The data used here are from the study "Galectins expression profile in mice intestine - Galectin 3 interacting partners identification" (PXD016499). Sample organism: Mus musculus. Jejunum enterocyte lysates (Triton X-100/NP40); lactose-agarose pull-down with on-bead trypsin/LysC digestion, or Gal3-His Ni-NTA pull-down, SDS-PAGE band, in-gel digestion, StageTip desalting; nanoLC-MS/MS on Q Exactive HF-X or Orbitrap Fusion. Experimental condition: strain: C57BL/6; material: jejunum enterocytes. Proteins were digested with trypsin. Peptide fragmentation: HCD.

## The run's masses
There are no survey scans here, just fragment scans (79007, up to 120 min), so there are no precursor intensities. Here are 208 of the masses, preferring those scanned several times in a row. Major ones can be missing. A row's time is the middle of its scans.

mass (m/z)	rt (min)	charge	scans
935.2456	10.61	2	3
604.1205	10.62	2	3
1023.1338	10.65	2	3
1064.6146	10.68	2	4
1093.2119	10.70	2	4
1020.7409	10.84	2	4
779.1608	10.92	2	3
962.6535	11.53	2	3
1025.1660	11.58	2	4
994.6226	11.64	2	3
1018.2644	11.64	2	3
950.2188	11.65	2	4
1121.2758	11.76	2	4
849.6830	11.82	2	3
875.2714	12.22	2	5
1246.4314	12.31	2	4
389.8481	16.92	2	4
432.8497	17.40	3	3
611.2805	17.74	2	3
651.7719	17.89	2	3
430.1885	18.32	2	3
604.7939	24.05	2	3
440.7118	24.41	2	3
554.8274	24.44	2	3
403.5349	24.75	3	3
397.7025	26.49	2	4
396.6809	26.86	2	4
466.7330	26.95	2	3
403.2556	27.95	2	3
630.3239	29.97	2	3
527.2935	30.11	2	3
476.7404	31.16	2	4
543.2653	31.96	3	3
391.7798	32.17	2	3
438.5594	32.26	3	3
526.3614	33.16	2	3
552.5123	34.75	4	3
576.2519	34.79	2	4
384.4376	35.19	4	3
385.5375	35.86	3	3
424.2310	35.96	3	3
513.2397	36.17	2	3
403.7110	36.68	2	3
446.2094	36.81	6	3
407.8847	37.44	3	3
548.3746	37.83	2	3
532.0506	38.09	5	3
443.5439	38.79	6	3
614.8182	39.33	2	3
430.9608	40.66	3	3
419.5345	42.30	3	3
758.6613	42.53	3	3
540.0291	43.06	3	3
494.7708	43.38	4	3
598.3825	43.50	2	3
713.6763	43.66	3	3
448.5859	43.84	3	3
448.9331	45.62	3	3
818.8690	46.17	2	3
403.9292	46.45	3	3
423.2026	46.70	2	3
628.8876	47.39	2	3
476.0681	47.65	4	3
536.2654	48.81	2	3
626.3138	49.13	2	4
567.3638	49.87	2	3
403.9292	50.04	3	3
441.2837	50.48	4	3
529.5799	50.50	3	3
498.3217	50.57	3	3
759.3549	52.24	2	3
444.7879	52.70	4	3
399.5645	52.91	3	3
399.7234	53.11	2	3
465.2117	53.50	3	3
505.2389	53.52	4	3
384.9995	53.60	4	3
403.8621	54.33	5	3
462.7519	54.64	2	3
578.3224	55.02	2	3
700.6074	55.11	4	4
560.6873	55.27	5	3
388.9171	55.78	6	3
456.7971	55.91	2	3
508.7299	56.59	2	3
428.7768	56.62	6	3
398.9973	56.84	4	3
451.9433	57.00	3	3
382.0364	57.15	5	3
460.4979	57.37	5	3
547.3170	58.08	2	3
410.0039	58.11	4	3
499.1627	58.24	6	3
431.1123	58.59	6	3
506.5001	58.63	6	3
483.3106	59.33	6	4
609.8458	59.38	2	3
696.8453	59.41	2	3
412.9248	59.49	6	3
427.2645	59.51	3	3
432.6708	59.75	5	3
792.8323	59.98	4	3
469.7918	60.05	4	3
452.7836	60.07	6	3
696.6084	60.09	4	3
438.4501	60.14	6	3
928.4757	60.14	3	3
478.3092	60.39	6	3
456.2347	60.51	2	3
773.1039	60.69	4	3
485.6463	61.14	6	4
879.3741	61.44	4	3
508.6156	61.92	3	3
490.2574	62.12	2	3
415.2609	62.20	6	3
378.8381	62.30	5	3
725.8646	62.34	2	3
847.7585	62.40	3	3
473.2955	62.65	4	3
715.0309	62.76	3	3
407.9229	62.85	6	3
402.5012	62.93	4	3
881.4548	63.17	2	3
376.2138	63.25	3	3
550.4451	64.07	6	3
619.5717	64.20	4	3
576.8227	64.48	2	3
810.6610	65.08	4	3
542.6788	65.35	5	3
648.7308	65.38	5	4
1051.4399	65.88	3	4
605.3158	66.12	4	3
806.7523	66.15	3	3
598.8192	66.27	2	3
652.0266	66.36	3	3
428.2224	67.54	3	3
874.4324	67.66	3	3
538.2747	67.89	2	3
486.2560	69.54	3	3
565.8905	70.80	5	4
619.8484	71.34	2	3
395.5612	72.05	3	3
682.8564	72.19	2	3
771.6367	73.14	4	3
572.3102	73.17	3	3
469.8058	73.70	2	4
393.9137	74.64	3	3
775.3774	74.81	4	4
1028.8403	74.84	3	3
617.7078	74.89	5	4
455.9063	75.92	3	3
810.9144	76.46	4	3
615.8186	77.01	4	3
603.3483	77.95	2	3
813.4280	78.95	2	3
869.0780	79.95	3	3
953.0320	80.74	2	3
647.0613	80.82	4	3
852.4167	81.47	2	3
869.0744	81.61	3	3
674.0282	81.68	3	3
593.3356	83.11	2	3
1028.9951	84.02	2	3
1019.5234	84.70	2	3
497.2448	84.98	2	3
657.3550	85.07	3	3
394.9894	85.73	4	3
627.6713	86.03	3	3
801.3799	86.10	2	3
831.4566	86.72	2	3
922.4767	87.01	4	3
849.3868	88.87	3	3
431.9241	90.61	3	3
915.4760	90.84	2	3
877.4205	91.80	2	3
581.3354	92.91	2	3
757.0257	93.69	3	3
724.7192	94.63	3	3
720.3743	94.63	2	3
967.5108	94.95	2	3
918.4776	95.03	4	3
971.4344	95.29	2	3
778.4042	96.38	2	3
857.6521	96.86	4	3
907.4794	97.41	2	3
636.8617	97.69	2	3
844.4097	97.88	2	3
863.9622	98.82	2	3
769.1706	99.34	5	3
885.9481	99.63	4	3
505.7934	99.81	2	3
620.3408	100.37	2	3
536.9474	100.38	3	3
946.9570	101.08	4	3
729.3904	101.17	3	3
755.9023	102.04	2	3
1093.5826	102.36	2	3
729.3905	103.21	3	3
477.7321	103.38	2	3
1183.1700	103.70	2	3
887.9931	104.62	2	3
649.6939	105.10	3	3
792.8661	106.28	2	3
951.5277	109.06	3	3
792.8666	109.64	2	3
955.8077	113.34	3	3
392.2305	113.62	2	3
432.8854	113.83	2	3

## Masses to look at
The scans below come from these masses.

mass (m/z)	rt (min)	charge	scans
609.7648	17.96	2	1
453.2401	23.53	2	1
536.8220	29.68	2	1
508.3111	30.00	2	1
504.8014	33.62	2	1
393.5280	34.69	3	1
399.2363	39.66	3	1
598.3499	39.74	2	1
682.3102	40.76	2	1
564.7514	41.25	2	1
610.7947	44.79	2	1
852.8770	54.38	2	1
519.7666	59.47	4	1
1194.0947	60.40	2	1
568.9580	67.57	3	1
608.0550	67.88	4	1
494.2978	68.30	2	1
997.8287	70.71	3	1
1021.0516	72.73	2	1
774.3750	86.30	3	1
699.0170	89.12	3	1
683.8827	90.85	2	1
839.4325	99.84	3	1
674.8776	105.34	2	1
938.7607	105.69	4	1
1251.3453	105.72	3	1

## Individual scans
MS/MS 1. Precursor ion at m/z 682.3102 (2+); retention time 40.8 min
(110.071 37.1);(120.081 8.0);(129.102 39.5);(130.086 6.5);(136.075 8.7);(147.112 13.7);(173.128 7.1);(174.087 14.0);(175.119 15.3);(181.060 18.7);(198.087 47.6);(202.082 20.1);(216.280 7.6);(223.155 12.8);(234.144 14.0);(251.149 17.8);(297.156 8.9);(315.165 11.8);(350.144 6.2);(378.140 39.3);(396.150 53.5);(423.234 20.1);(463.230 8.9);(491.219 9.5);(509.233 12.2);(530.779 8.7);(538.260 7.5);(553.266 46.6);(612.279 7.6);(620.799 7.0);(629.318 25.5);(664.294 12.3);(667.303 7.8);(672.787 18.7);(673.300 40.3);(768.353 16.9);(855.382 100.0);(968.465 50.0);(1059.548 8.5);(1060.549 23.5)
Potential peptides:
1) EEHLSTEDFTR (0.99)
Peak annotations: 175.119 y1+, 423.234 y3+, 538.260 y4+, 667.303 y5+, 768.353 y6+, 855.382 y7+, 968.465 y8+, 553.266 y9++, 396.150 b3+, 509.233 b4+, 378.140 b3-H2O+, 491.219 b4-H2O+, 673.300 precursor-H2O++, 223.155 internal-HL-CO, 251.149 internal-HL, 110.071 immonium H, 120.081 immonium F

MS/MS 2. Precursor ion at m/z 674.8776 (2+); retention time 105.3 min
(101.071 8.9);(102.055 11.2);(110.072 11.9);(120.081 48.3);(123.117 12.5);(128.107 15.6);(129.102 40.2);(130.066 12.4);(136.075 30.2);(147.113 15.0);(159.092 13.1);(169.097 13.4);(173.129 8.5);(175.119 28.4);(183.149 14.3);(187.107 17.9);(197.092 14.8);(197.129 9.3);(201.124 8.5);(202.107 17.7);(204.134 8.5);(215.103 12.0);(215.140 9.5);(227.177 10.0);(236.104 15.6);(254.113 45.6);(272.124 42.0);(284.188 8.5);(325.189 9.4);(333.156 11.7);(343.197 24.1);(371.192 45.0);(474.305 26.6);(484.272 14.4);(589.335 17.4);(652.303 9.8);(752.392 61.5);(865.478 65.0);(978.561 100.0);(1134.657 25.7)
Potential peptides:
1) [Acetyl]-ATGVLLYDLVSR (0.85)
2) something unlisted (0.15)
Peak annotations: 175.119 y1+, 474.305 y4+, 589.335 y5+, 752.392 y6+, 865.478 y7+, 978.561 y8+, 1134.657 y10+, 215.103 b2+, 272.124 b3+, 371.192 b4+, 484.272 b5+, 197.092 b2-H2O+, 254.113 b3-H2O+, 187.107 a2+, 343.197 a4+, 227.177 internal-LL, 136.075 immonium Y

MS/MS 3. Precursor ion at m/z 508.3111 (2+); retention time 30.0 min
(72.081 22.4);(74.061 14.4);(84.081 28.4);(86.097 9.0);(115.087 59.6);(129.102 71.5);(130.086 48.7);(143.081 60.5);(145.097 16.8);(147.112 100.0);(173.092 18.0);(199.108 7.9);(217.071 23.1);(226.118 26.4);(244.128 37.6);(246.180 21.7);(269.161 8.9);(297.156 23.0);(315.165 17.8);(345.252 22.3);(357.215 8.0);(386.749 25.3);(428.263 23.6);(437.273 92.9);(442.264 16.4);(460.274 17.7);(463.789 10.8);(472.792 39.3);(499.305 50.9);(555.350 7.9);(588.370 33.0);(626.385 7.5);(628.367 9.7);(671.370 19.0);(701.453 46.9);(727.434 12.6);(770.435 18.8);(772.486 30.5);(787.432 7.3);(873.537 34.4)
Potential peptides:
1) AATALKDVVK (0.99)
Peak annotations: 147.112 y1+, 246.180 y2+, 345.252 y3+, 460.274 y4+, 588.370 y5+, 701.453 y6+, 772.486 y7+, 386.749 y7++, 873.537 y8+, 437.273 y8++, 472.792 y9++, 143.081 b2+, 244.128 b3+, 315.165 b4+, 671.370 b7+, 770.435 b8+, 129.102 y1-H2O+, 130.086 y1-NH3+, 442.264 y4-H2O+, 428.263 y8-H2O++, 463.789 y9-H2O++, 226.118 b3-H2O+, 297.156 b4-H2O+, 115.087 a2+, 499.305 precursor-H2O++, 145.097 internal-AT-CO, 173.092 internal-AT, 357.215 internal-LKD, 72.081 immonium V, 74.061 immonium T, 84.081 immonium K-NH3, 86.097 immonium L/I

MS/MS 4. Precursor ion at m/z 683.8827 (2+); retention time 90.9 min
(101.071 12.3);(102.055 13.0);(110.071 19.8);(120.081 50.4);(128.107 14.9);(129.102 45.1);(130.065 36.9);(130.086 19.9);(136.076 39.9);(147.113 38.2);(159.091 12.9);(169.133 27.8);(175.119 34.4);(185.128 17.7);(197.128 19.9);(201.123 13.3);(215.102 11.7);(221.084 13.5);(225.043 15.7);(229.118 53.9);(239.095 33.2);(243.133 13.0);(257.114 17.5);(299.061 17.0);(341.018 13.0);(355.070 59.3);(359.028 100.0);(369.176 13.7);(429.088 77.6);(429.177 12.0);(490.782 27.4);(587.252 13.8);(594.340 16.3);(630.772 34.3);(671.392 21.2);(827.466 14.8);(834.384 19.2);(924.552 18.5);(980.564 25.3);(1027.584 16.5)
Potential peptides: unknown

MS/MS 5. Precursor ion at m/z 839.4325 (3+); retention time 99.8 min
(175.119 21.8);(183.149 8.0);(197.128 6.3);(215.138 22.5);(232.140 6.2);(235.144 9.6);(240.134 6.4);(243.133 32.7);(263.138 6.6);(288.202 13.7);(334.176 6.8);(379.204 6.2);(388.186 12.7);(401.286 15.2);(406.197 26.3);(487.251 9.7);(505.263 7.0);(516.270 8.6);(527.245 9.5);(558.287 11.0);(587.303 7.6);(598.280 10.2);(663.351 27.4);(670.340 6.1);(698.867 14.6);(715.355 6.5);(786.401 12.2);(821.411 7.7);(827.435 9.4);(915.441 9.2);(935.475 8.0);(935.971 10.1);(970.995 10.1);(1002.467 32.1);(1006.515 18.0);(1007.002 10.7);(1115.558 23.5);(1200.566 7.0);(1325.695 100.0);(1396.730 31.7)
Potential peptides:
1) ELYVAASEGSIAPILSEAQAHFGR (0.99)
Peak annotations: 175.119 y1+, 232.140 y2+, 379.204 y3+, 516.270 y4+, 587.303 y5+, 715.355 y6+, 786.401 y7+, 915.441 y8+, 1002.467 y9+, 1115.558 y10+, 558.287 y10++, 1325.695 y12+, 663.351 y12++, 1396.730 y13+, 698.867 y13++, 827.435 y16++, 935.475 y18++, 970.995 y19++, 1006.515 y20++, 243.133 b2+, 406.197 b3+, 505.263 b4+, 388.186 b3-H2O+, 487.251 b4-H2O+, 215.138 a2+, 235.144 internal-YV-CO, 263.138 internal-YV, 334.176 internal-YVA, 935.971 y18++ M+1

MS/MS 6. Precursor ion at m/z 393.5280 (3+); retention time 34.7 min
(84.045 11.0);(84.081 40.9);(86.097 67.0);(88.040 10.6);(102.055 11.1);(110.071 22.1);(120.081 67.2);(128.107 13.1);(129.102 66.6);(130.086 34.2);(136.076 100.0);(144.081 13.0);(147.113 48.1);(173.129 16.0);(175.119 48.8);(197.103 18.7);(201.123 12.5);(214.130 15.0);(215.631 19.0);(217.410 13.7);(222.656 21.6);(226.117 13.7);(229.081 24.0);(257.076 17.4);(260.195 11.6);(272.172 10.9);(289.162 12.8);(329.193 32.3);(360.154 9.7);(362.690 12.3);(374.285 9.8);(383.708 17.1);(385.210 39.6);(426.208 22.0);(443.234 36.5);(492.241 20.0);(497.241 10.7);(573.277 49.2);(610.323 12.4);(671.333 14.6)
Potential peptides:
1) GRPFDYNGPR (0.99)
Peak annotations: 175.119 y1+, 272.172 y2+, 329.193 y3+, 443.234 y4+, 214.130 b2+, 573.277 b5+, 426.208 y4-NH3+, 197.103 b2-NH3+, 360.154 internal-PFD, 88.040 immonium D, 120.081 immonium F, 136.076 immonium Y

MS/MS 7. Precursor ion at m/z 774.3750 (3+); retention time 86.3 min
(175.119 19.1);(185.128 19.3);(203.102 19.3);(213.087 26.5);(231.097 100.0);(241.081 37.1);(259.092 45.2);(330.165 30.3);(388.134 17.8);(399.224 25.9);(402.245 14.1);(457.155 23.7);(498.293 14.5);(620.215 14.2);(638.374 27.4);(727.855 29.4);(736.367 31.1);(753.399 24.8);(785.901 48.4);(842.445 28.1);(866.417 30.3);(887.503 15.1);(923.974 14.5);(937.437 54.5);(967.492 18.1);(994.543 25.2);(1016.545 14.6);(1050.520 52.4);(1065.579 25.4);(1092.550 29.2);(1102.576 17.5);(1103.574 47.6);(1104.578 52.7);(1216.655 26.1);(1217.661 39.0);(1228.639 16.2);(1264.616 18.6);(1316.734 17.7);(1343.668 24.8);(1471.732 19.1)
Potential peptides:
1) [Acetyl]-SEESYLVQDYAQLDHVQVR (0.90)
Peak annotations: 175.119 y1+, 402.245 y3+, 638.374 y5+, 753.399 y6+, 994.543 y8+, 1065.579 y9+, 1228.639 y10+, 1343.668 y11+, 1471.732 y12+, 736.367 y12++, 785.901 y13++, 842.445 y14++, 923.974 y15++, 967.492 y16++, 259.092 b2+, 388.134 b3+, 727.855 y12-NH3++, 241.081 b2-H2O+, 457.155 b4-H2O+, 620.215 b5-H2O+, 231.097 a2+

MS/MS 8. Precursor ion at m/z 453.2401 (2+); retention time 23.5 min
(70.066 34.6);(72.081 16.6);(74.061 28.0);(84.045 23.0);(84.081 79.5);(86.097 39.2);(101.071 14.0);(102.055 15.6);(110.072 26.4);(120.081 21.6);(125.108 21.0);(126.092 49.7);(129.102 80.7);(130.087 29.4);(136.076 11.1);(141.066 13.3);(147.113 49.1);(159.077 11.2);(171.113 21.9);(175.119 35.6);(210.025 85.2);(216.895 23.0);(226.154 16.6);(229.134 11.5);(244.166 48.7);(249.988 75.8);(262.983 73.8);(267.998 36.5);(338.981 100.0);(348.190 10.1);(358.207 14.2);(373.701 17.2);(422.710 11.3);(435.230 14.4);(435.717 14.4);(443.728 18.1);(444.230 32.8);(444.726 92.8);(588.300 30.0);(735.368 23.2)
Potential peptides:
1) [Acetyl]-KFTENPK (0.85)
2) something unlisted (0.15)
Peak annotations: 147.113 y1+, 244.166 y2+, 358.207 y3+, 588.300 y5+, 735.368 y6+, 171.113 b1+, 129.102 y1-H2O+, 130.087 y1-NH3+, 226.154 y2-H2O+, 444.230 precursor-H2O++, 444.726 precursor-NH3++, 70.066 immonium P, 74.061 immonium T, 84.045 immonium E-H2O, 84.081 immonium K-NH3, 102.055 immonium E, 120.081 immonium F

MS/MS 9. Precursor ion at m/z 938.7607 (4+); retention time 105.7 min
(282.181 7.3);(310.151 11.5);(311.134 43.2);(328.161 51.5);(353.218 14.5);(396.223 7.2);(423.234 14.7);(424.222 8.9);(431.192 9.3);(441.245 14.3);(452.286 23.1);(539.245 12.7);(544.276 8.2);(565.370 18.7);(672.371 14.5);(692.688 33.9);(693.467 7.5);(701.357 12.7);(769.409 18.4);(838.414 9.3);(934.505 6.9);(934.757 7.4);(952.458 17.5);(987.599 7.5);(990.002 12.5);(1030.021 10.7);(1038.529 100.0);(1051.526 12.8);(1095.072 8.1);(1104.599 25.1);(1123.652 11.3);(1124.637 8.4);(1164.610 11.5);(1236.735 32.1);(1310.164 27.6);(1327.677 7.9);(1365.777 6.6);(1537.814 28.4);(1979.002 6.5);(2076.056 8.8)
Potential peptides:
1) QAQIPLAAVIKPFADIPPNETPLYLVNHGESGPVR (0.90)
Peak annotations: 701.357 y7+, 838.414 y8+, 952.458 y9+, 1051.526 y10+, 1164.610 y11+, 1327.677 y12+, 1537.814 y14+, 769.409 y14++, 1979.002 y18+, 990.002 y18++, 2076.056 y19+, 1038.529 y19++, 692.688 y19+++, 1095.072 y20++, 1310.164 y24++, 1104.599 y31+++, 328.161 b3+, 441.245 b4+, 1030.021 y19-NH3++, 310.151 b3-H2O+, 311.134 b3-NH3+, 423.234 b4-H2O+, 424.222 b4-NH3+, 987.599 b10-H2O+, 934.505 precursor-NH3++++, 282.181 internal-PLA, 353.218 internal-PLAA, 431.192 internal-PFAD, 452.286 internal-QIPL, 539.245 internal-PPNET, 544.276 internal-PFADI, 565.370 internal-PLAAVI, 934.757 precursor-NH3++++ M+1

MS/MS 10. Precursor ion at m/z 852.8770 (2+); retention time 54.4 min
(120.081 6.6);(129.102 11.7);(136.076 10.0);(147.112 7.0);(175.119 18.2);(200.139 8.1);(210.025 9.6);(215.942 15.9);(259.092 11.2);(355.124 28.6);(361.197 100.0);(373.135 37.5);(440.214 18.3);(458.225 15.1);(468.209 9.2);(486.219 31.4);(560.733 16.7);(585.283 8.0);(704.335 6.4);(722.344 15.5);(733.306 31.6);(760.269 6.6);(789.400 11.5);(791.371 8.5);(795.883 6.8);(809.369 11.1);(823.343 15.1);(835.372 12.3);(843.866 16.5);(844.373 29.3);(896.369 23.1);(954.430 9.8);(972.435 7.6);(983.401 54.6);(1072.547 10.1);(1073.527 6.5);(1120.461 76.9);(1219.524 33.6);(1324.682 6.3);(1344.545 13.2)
Potential peptides:
1) EENIVHSYPC[Carbamidomethyl]DWR (0.99)
Peak annotations: 175.119 y1+, 361.197 y2+, 733.306 y5+, 896.369 y6+, 983.401 y7+, 1120.461 y8+, 560.733 y8++, 1219.524 y9+, 259.092 b2+, 373.135 b3+, 486.219 b4+, 585.283 b5+, 722.344 b6+, 809.369 b7+, 972.435 b8+, 1344.545 b11+, 355.124 b3-H2O+, 468.209 b4-H2O+, 704.335 b6-H2O+, 791.371 b7-H2O+, 954.430 b8-H2O+, 458.225 a4+, 843.866 precursor-H2O++, 136.076 immonium Y, 844.373 precursor-H2O++ M+1

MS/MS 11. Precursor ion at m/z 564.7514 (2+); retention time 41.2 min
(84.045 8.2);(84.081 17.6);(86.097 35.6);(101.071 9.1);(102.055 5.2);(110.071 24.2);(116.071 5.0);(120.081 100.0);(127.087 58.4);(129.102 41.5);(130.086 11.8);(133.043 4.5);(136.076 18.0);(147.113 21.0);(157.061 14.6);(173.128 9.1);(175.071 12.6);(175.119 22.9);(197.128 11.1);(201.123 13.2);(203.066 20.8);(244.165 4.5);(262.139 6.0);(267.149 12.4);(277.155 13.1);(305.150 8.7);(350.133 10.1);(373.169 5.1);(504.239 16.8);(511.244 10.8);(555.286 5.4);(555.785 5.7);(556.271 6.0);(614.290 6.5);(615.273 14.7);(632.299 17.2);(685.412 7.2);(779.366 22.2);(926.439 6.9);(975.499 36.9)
Potential peptides:
1) SDFFQNQDK (0.99)
Peak annotations: 147.113 y1+, 262.139 y2+, 504.239 y4+, 632.299 y5+, 779.366 y6+, 926.439 y7+, 203.066 b2+, 350.133 b3+, 129.102 y1-H2O+, 130.086 y1-NH3+, 373.169 y3-NH3+, 614.290 y5-H2O+, 615.273 y5-NH3+, 175.071 a2+, 84.045 immonium Q-NH3, 84.081 immonium K-NH3, 101.071 immonium Q, 120.081 immonium F

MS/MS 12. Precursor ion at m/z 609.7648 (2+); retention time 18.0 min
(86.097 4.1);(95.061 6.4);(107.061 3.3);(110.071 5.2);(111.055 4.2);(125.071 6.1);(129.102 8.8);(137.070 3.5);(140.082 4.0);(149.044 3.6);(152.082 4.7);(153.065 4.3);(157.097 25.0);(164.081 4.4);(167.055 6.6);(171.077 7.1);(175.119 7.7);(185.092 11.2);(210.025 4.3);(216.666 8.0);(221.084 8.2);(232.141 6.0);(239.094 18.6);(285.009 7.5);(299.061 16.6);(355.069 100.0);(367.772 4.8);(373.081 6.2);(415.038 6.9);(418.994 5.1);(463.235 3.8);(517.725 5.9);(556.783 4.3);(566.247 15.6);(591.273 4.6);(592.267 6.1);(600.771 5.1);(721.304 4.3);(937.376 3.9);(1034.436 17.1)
Potential peptides:
1) SPPSETEGSDGR (0.98)
Peak annotations: 175.119 y1+, 232.141 y2+, 721.304 y7+, 937.376 y9+, 1034.436 y10+, 517.725 y10++, 566.247 y11++, 185.092 b2+, 157.097 a2+

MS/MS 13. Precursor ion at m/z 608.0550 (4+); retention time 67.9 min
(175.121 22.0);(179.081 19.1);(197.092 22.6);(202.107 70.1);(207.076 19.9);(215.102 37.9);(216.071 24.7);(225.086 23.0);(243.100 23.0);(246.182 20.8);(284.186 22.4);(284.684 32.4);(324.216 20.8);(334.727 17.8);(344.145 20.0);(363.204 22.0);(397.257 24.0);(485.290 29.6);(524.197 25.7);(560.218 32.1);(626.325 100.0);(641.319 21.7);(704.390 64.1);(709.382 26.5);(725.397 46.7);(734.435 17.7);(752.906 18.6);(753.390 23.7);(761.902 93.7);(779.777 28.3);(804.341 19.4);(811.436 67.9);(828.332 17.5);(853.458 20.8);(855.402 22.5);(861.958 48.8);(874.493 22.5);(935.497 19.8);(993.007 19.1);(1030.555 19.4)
Potential peptides:
1) [Acetyl]-EATTDFTVDSRPLTQVGGDHIK (0.85)
2) something unlisted (0.15)
Peak annotations: 397.257 y3+, 626.325 y6+, 725.397 y7+, 363.204 y7++, 853.458 y8+, 704.390 y13++, 761.902 y14++, 811.436 y15++, 861.958 y16++, 935.497 y17++, 993.007 y18++, 753.390 y21+++, 243.100 b2+, 344.145 b3+, 560.218 b5+, 752.906 y14-H2O++, 225.086 b2-H2O+, 215.102 a2+

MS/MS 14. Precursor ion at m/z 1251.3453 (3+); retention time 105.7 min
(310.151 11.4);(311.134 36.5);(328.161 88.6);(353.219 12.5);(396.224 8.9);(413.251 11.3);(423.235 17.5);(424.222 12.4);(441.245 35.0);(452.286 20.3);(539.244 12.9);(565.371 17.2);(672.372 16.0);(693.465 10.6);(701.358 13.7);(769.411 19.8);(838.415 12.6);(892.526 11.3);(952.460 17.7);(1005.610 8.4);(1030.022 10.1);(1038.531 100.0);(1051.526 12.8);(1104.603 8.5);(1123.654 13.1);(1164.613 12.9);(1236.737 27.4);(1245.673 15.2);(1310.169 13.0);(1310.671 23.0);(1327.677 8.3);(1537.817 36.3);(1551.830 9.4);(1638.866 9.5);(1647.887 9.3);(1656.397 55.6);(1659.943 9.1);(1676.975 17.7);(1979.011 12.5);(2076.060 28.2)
Same neutral mass as scan 9, in a different charge state and at about the same time. Shared peaks include scan 9's y11+, y12+, y14+, y14++, y18+, y19+, y19++ and y24++.
Potential peptides:
1) QAQIPLAAVIKPFADIPPNETPLYLVNHGESGPVR (0.90)
Peak annotations: 701.358 y7+, 838.415 y8+, 952.460 y9+, 1051.526 y10+, 1164.613 y11+, 1327.677 y12+, 1537.817 y14+, 769.411 y14++, 1638.866 y15+, 1979.011 y18+, 2076.060 y19+, 1038.531 y19++, 1310.169 y24++, 1656.397 y31++, 328.161 b3+, 441.245 b4+, 892.526 b9+, 1005.610 b10+, 1676.975 b16+, 1030.022 y19-NH3++, 1647.887 y31-NH3++, 310.151 b3-H2O+, 311.134 b3-NH3+, 423.235 b4-H2O+, 424.222 b4-NH3+, 1659.943 b16-NH3+, 413.251 a4+, 1245.673 precursor-NH3+++, 353.219 internal-PLAA, 452.286 internal-QIPL, 539.244 internal-PPNET, 565.371 internal-PLAAVI, 1310.671 y24++ M+1

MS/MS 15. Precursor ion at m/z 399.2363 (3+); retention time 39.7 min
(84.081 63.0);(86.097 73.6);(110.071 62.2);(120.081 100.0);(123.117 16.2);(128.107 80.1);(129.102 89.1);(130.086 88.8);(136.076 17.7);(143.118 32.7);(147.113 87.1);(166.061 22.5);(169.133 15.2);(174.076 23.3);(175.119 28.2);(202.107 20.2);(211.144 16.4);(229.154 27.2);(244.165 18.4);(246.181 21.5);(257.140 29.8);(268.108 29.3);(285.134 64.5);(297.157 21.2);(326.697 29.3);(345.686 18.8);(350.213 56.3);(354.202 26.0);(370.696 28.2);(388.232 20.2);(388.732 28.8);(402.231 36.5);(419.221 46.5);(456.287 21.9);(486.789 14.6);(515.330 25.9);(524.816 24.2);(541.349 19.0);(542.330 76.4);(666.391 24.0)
Potential peptides:
1) FHADRIPIVK (0.99)
Peak annotations: 147.113 y1+, 246.181 y2+, 456.287 y8++, 524.816 y9++, 350.213 y9+++, 285.134 b2+, 370.696 b6++, 419.221 b7++, 129.102 y1-H2O+, 130.086 y1-NH3+, 229.154 y2-NH3+, 257.140 a2+, 211.144 internal-IP, 84.081 immonium K-NH3, 86.097 immonium L/I, 110.071 immonium H, 120.081 immonium F

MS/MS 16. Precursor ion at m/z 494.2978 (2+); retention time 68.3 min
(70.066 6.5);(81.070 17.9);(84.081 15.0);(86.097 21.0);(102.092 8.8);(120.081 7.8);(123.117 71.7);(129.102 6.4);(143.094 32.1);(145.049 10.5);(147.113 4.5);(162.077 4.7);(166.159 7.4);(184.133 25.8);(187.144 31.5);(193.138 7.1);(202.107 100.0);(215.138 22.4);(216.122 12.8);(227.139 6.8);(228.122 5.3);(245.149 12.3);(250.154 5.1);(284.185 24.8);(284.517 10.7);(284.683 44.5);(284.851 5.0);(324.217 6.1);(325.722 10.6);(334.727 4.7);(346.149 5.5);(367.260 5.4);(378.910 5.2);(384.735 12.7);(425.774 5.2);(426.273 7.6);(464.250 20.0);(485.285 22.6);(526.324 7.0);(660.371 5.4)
Potential peptides:
1) TLLPVPGYK (0.98)
Peak annotations: 147.113 y1+, 464.250 y4+, 660.371 y6+, 215.138 b2+, 129.102 y1-H2O+, 187.144 a2+, 485.285 precursor-H2O++, 70.066 immonium P, 84.081 immonium K-NH3, 86.097 immonium L/I

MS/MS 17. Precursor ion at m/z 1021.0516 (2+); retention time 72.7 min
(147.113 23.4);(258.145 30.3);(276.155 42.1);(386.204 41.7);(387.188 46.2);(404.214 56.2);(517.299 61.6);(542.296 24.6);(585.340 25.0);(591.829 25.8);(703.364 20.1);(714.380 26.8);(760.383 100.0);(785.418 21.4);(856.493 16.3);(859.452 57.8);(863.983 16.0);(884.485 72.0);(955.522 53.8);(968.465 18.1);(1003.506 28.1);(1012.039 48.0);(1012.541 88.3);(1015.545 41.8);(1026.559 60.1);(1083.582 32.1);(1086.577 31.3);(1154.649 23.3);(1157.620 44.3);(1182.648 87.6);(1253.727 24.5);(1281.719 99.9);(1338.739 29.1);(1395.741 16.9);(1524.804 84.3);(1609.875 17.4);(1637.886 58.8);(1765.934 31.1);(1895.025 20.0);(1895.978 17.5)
Potential peptides:
1) RLSVEEAVAAGVVGGEIQEK (0.99)
Peak annotations: 147.113 y1+, 276.155 y2+, 404.214 y3+, 517.299 y4+, 703.364 y6+, 760.383 y7+, 859.452 y8+, 1015.545 y10+, 1086.577 y11+, 1157.620 y12+, 585.340 b5+, 714.380 b6+, 785.418 b7+, 884.485 b8+, 955.522 b9+, 1026.559 b10+, 1083.582 b11+, 542.296 b11++, 1182.648 b12+, 591.829 b12++, 1281.719 b13+, 1338.739 b14+, 1524.804 b16+, 1637.886 b17+, 1765.934 b18+, 258.145 y2-H2O+, 386.204 y3-H2O+, 387.188 y3-NH3+, 856.493 a8+, 1154.649 a12+, 1253.727 a13+, 1012.039 precursor-H2O++, 1012.541 precursor-NH3++

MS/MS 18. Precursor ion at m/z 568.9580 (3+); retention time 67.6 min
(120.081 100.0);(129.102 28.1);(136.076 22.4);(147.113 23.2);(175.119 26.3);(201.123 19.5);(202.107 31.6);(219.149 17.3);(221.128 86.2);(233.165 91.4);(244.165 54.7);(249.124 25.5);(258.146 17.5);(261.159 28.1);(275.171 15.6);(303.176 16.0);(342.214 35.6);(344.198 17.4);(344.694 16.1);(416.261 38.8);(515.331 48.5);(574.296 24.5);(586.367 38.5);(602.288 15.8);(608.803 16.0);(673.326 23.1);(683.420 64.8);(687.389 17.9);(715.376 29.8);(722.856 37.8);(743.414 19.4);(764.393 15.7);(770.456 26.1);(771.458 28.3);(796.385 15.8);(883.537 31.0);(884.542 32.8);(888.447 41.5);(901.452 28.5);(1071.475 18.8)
Potential peptides:
1) LFVEDSIHDQFVQK (0.99)
Peak annotations: 147.113 y1+, 275.171 y2+, 764.393 y6+, 901.452 y7+, 608.803 y10++, 673.326 y11++, 722.856 y12++, 796.385 y13++, 261.159 b2+, 129.102 y1-H2O+, 258.146 y2-NH3+, 342.214 b3-H2O+, 233.165 a2+, 120.081 immonium F

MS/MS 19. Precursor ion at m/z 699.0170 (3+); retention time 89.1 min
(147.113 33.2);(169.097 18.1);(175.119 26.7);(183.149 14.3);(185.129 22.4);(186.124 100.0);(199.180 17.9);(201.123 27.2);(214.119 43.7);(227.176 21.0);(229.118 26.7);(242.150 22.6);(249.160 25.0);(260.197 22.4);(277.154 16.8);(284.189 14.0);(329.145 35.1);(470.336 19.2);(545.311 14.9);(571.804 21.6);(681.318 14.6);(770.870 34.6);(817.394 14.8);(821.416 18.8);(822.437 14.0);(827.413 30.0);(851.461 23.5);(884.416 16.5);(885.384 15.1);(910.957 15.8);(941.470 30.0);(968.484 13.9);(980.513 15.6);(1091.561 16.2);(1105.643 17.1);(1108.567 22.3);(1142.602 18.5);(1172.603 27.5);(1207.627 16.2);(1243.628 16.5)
Potential peptides:
1) NVDLLSDMVQEHDEPILK (0.99)
Peak annotations: 147.113 y1+, 260.197 y2+, 470.336 y4+, 851.461 y7+, 980.513 y8+, 1108.567 y9+, 1207.627 y10+, 770.870 y13++, 827.413 y14++, 941.470 y16++, 214.119 b2+, 329.145 b3+, 186.124 a2+, 199.180 internal-LL-CO, 201.123 internal-LS, 227.176 internal-LL, 229.118 internal-DL

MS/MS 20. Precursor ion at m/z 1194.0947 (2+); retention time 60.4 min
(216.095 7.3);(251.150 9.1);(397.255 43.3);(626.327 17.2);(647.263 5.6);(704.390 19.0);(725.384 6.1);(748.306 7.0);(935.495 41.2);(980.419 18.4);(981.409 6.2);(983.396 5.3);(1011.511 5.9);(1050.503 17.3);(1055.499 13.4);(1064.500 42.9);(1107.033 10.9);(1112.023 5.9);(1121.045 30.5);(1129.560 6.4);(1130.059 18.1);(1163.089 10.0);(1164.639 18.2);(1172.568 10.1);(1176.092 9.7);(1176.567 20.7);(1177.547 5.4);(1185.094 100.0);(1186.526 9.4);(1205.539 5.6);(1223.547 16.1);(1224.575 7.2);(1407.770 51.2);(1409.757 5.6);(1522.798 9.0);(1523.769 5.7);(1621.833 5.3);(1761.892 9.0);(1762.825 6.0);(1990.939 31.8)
Against scan 13, this peptide measures about 42.02 Da lighter. The peaks in common include scan 13's y3+, y6+, y13++ and y17++.
Potential peptides:
1) EATTDFTVDSRPLTQVGGDHIK (0.90)
Peak annotations: 397.255 y3+, 626.327 y6+, 1164.639 y11+, 1407.770 y13+, 704.390 y13++, 1522.798 y14+, 935.495 y17++, 980.419 b9+, 1223.547 b11+, 1990.939 b19+, 1064.500 b20++, 1121.045 b21++, 647.263 b6-H2O+, 1205.539 b11-H2O+, 1055.499 b20-H2O++, 1185.094 precursor-H2O++, 251.150 internal-HI

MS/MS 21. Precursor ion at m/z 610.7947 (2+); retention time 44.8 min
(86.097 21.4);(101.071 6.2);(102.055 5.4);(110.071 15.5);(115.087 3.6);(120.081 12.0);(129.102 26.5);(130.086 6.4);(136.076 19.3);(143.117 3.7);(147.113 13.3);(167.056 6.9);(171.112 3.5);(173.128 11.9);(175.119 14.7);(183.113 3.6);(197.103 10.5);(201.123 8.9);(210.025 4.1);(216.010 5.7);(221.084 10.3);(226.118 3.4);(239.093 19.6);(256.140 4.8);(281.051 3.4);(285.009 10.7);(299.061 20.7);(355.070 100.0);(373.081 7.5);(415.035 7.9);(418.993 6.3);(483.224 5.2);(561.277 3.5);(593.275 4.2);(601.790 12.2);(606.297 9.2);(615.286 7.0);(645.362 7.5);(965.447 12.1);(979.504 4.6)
Potential peptides:
1) [Acetyl]-GRPFDYNGPR (0.35)
2) something unlisted (0.65)
Peak annotations: 175.119 y1+, 606.297 y5+, 965.447 y8+, 483.224 y8++, 561.277 y9++, 256.140 b2+, 615.286 b5+, 601.790 precursor-H2O++, 120.081 immonium F, 136.076 immonium Y

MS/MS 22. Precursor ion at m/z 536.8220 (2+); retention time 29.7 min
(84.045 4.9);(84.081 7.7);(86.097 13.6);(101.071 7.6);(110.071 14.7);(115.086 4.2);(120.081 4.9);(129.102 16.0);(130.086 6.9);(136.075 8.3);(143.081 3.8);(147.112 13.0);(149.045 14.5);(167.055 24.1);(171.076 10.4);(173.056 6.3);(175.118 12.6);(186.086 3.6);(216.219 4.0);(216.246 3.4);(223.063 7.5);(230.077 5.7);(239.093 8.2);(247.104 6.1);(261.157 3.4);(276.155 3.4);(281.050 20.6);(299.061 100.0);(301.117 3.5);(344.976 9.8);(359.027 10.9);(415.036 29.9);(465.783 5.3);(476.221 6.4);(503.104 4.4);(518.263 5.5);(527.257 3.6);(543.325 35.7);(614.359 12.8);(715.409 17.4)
Potential peptides: unknown

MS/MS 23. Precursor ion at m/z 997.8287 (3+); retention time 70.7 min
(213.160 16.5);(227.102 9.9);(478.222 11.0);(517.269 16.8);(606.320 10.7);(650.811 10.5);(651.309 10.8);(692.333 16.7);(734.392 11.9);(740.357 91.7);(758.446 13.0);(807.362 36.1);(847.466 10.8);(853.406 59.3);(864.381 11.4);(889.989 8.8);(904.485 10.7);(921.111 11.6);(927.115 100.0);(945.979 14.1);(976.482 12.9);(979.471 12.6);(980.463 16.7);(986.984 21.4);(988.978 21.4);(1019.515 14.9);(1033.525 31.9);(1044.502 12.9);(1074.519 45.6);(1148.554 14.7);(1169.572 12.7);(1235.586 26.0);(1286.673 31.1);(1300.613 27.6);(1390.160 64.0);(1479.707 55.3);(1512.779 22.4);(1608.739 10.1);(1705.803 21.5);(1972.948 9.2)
Potential peptides:
1) VIPSQEHLDGPLPEPFSN[Deamidated]GEIQKESSR (0.99)
Peak annotations: 478.222 y4+, 606.320 y5+, 847.466 y7+, 1033.525 y9+, 517.269 y9++, 1148.554 y10+, 1235.586 y11+, 1479.707 y13+, 740.357 y13++, 1608.739 y14+, 1705.803 y15+, 853.406 y15++, 1972.948 y18+, 986.984 y18++, 1044.502 y19++, 1169.572 y21++, 1390.160 y25++, 927.115 y25+++, 213.160 b2+, 904.485 b8+, 1019.515 b9+, 1286.673 b12+, 1512.779 b14+, 227.102 internal-PE, 692.333 internal-PSQEHL

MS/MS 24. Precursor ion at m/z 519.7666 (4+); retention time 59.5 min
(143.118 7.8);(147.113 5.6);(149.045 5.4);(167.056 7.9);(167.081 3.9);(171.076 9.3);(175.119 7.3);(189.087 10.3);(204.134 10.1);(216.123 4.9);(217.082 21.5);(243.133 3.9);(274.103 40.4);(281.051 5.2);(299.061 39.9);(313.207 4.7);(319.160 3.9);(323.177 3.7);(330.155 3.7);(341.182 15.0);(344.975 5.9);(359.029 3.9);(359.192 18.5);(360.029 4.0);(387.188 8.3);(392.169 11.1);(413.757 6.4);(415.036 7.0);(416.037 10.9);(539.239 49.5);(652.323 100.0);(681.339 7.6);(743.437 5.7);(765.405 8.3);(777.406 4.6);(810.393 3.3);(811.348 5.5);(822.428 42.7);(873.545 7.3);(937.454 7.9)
Potential peptides:
1) YGQHPNIITLKDVYDDGK (0.90)
Peak annotations: 147.113 y1+, 204.134 y2+, 319.160 y3+, 811.348 y7+, 810.393 b7+

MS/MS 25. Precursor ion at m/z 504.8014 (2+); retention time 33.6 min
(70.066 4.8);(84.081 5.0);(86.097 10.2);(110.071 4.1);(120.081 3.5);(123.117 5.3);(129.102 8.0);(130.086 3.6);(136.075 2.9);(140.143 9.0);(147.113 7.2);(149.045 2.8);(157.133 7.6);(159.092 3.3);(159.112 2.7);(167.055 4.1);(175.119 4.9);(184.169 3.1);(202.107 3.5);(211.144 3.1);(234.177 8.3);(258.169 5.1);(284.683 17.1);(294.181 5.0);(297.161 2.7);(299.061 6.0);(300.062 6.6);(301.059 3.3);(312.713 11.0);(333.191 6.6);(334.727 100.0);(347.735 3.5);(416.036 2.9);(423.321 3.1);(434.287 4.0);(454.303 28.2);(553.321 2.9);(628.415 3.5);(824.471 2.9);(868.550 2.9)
Potential peptides:
1) AIGTIIGHAR (0.50)
2) something unlisted (0.50)
Peak annotations: 175.119 y1+, 553.321 y5+, 824.471 y8+, 157.133 a2+, 86.097 immonium L/I, 110.071 immonium H

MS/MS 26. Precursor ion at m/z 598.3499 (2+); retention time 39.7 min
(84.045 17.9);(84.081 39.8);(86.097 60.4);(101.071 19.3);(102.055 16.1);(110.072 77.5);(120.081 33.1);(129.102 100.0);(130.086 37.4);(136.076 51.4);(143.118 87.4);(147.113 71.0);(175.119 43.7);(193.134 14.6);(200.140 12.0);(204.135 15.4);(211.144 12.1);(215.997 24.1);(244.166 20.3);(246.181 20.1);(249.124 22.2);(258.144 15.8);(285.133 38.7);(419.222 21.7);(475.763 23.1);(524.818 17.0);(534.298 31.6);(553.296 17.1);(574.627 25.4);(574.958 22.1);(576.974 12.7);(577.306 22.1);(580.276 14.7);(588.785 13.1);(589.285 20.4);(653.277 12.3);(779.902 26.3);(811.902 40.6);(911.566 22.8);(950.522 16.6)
Same neutral mass as scan 15, at another charge and at about the same time. The peaks in common include that scan's b2+, b7++, y1+, y2+ and y9++.
Potential peptides:
1) FHADRIPIVK (0.98)
Peak annotations: 147.113 y1+, 246.181 y2+, 911.566 y8+, 524.818 y9++, 285.133 b2+, 419.222 b7++, 950.522 b8+, 475.763 b8++, 129.102 y1-H2O+, 130.086 y1-NH3+, 84.081 immonium K-NH3, 86.097 immonium L/I, 110.072 immonium H, 120.081 immonium F

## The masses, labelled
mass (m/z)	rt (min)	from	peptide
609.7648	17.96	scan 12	SPPSETEGSDGR
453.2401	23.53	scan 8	[Acetyl]-KFTENPK
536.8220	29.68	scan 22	unknown
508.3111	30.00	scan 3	AATALKDVVK
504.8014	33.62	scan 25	AIGTIIGHAR (only a guess)
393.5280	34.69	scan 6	GRPFDYNGPR
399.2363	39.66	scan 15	FHADRIPIVK
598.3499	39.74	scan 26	FHADRIPIVK
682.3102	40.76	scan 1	EEHLSTEDFTR
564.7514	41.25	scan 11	SDFFQNQDK
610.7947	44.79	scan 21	[Acetyl]-GRPFDYNGPR (only a guess)
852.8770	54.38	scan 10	EENIVHSYPC[Carbamidomethyl]DWR
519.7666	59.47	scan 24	YGQHPNIITLKDVYDDGK
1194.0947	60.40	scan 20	EATTDFTVDSRPLTQVGGDHIK
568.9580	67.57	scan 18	LFVEDSIHDQFVQK
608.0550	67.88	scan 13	[Acetyl]-EATTDFTVDSRPLTQVGGDHIK
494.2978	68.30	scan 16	TLLPVPGYK
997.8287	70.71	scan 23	VIPSQEHLDGPLPEPFSN[Deamidated]GEIQKESSR
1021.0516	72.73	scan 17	RLSVEEAVAAGVVGGEIQEK
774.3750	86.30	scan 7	[Acetyl]-SEESYLVQDYAQLDHVQVR
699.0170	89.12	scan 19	NVDLLSDMVQEHDEPILK
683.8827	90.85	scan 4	unknown
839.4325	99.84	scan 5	ELYVAASEGSIAPILSEAQAHFGR
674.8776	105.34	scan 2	[Acetyl]-ATGVLLYDLVSR
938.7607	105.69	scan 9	QAQIPLAAVIKPFADIPPNETPLYLVNHGESGPVR
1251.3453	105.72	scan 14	QAQIPLAAVIKPFADIPPNETPLYLVNHGESGPVR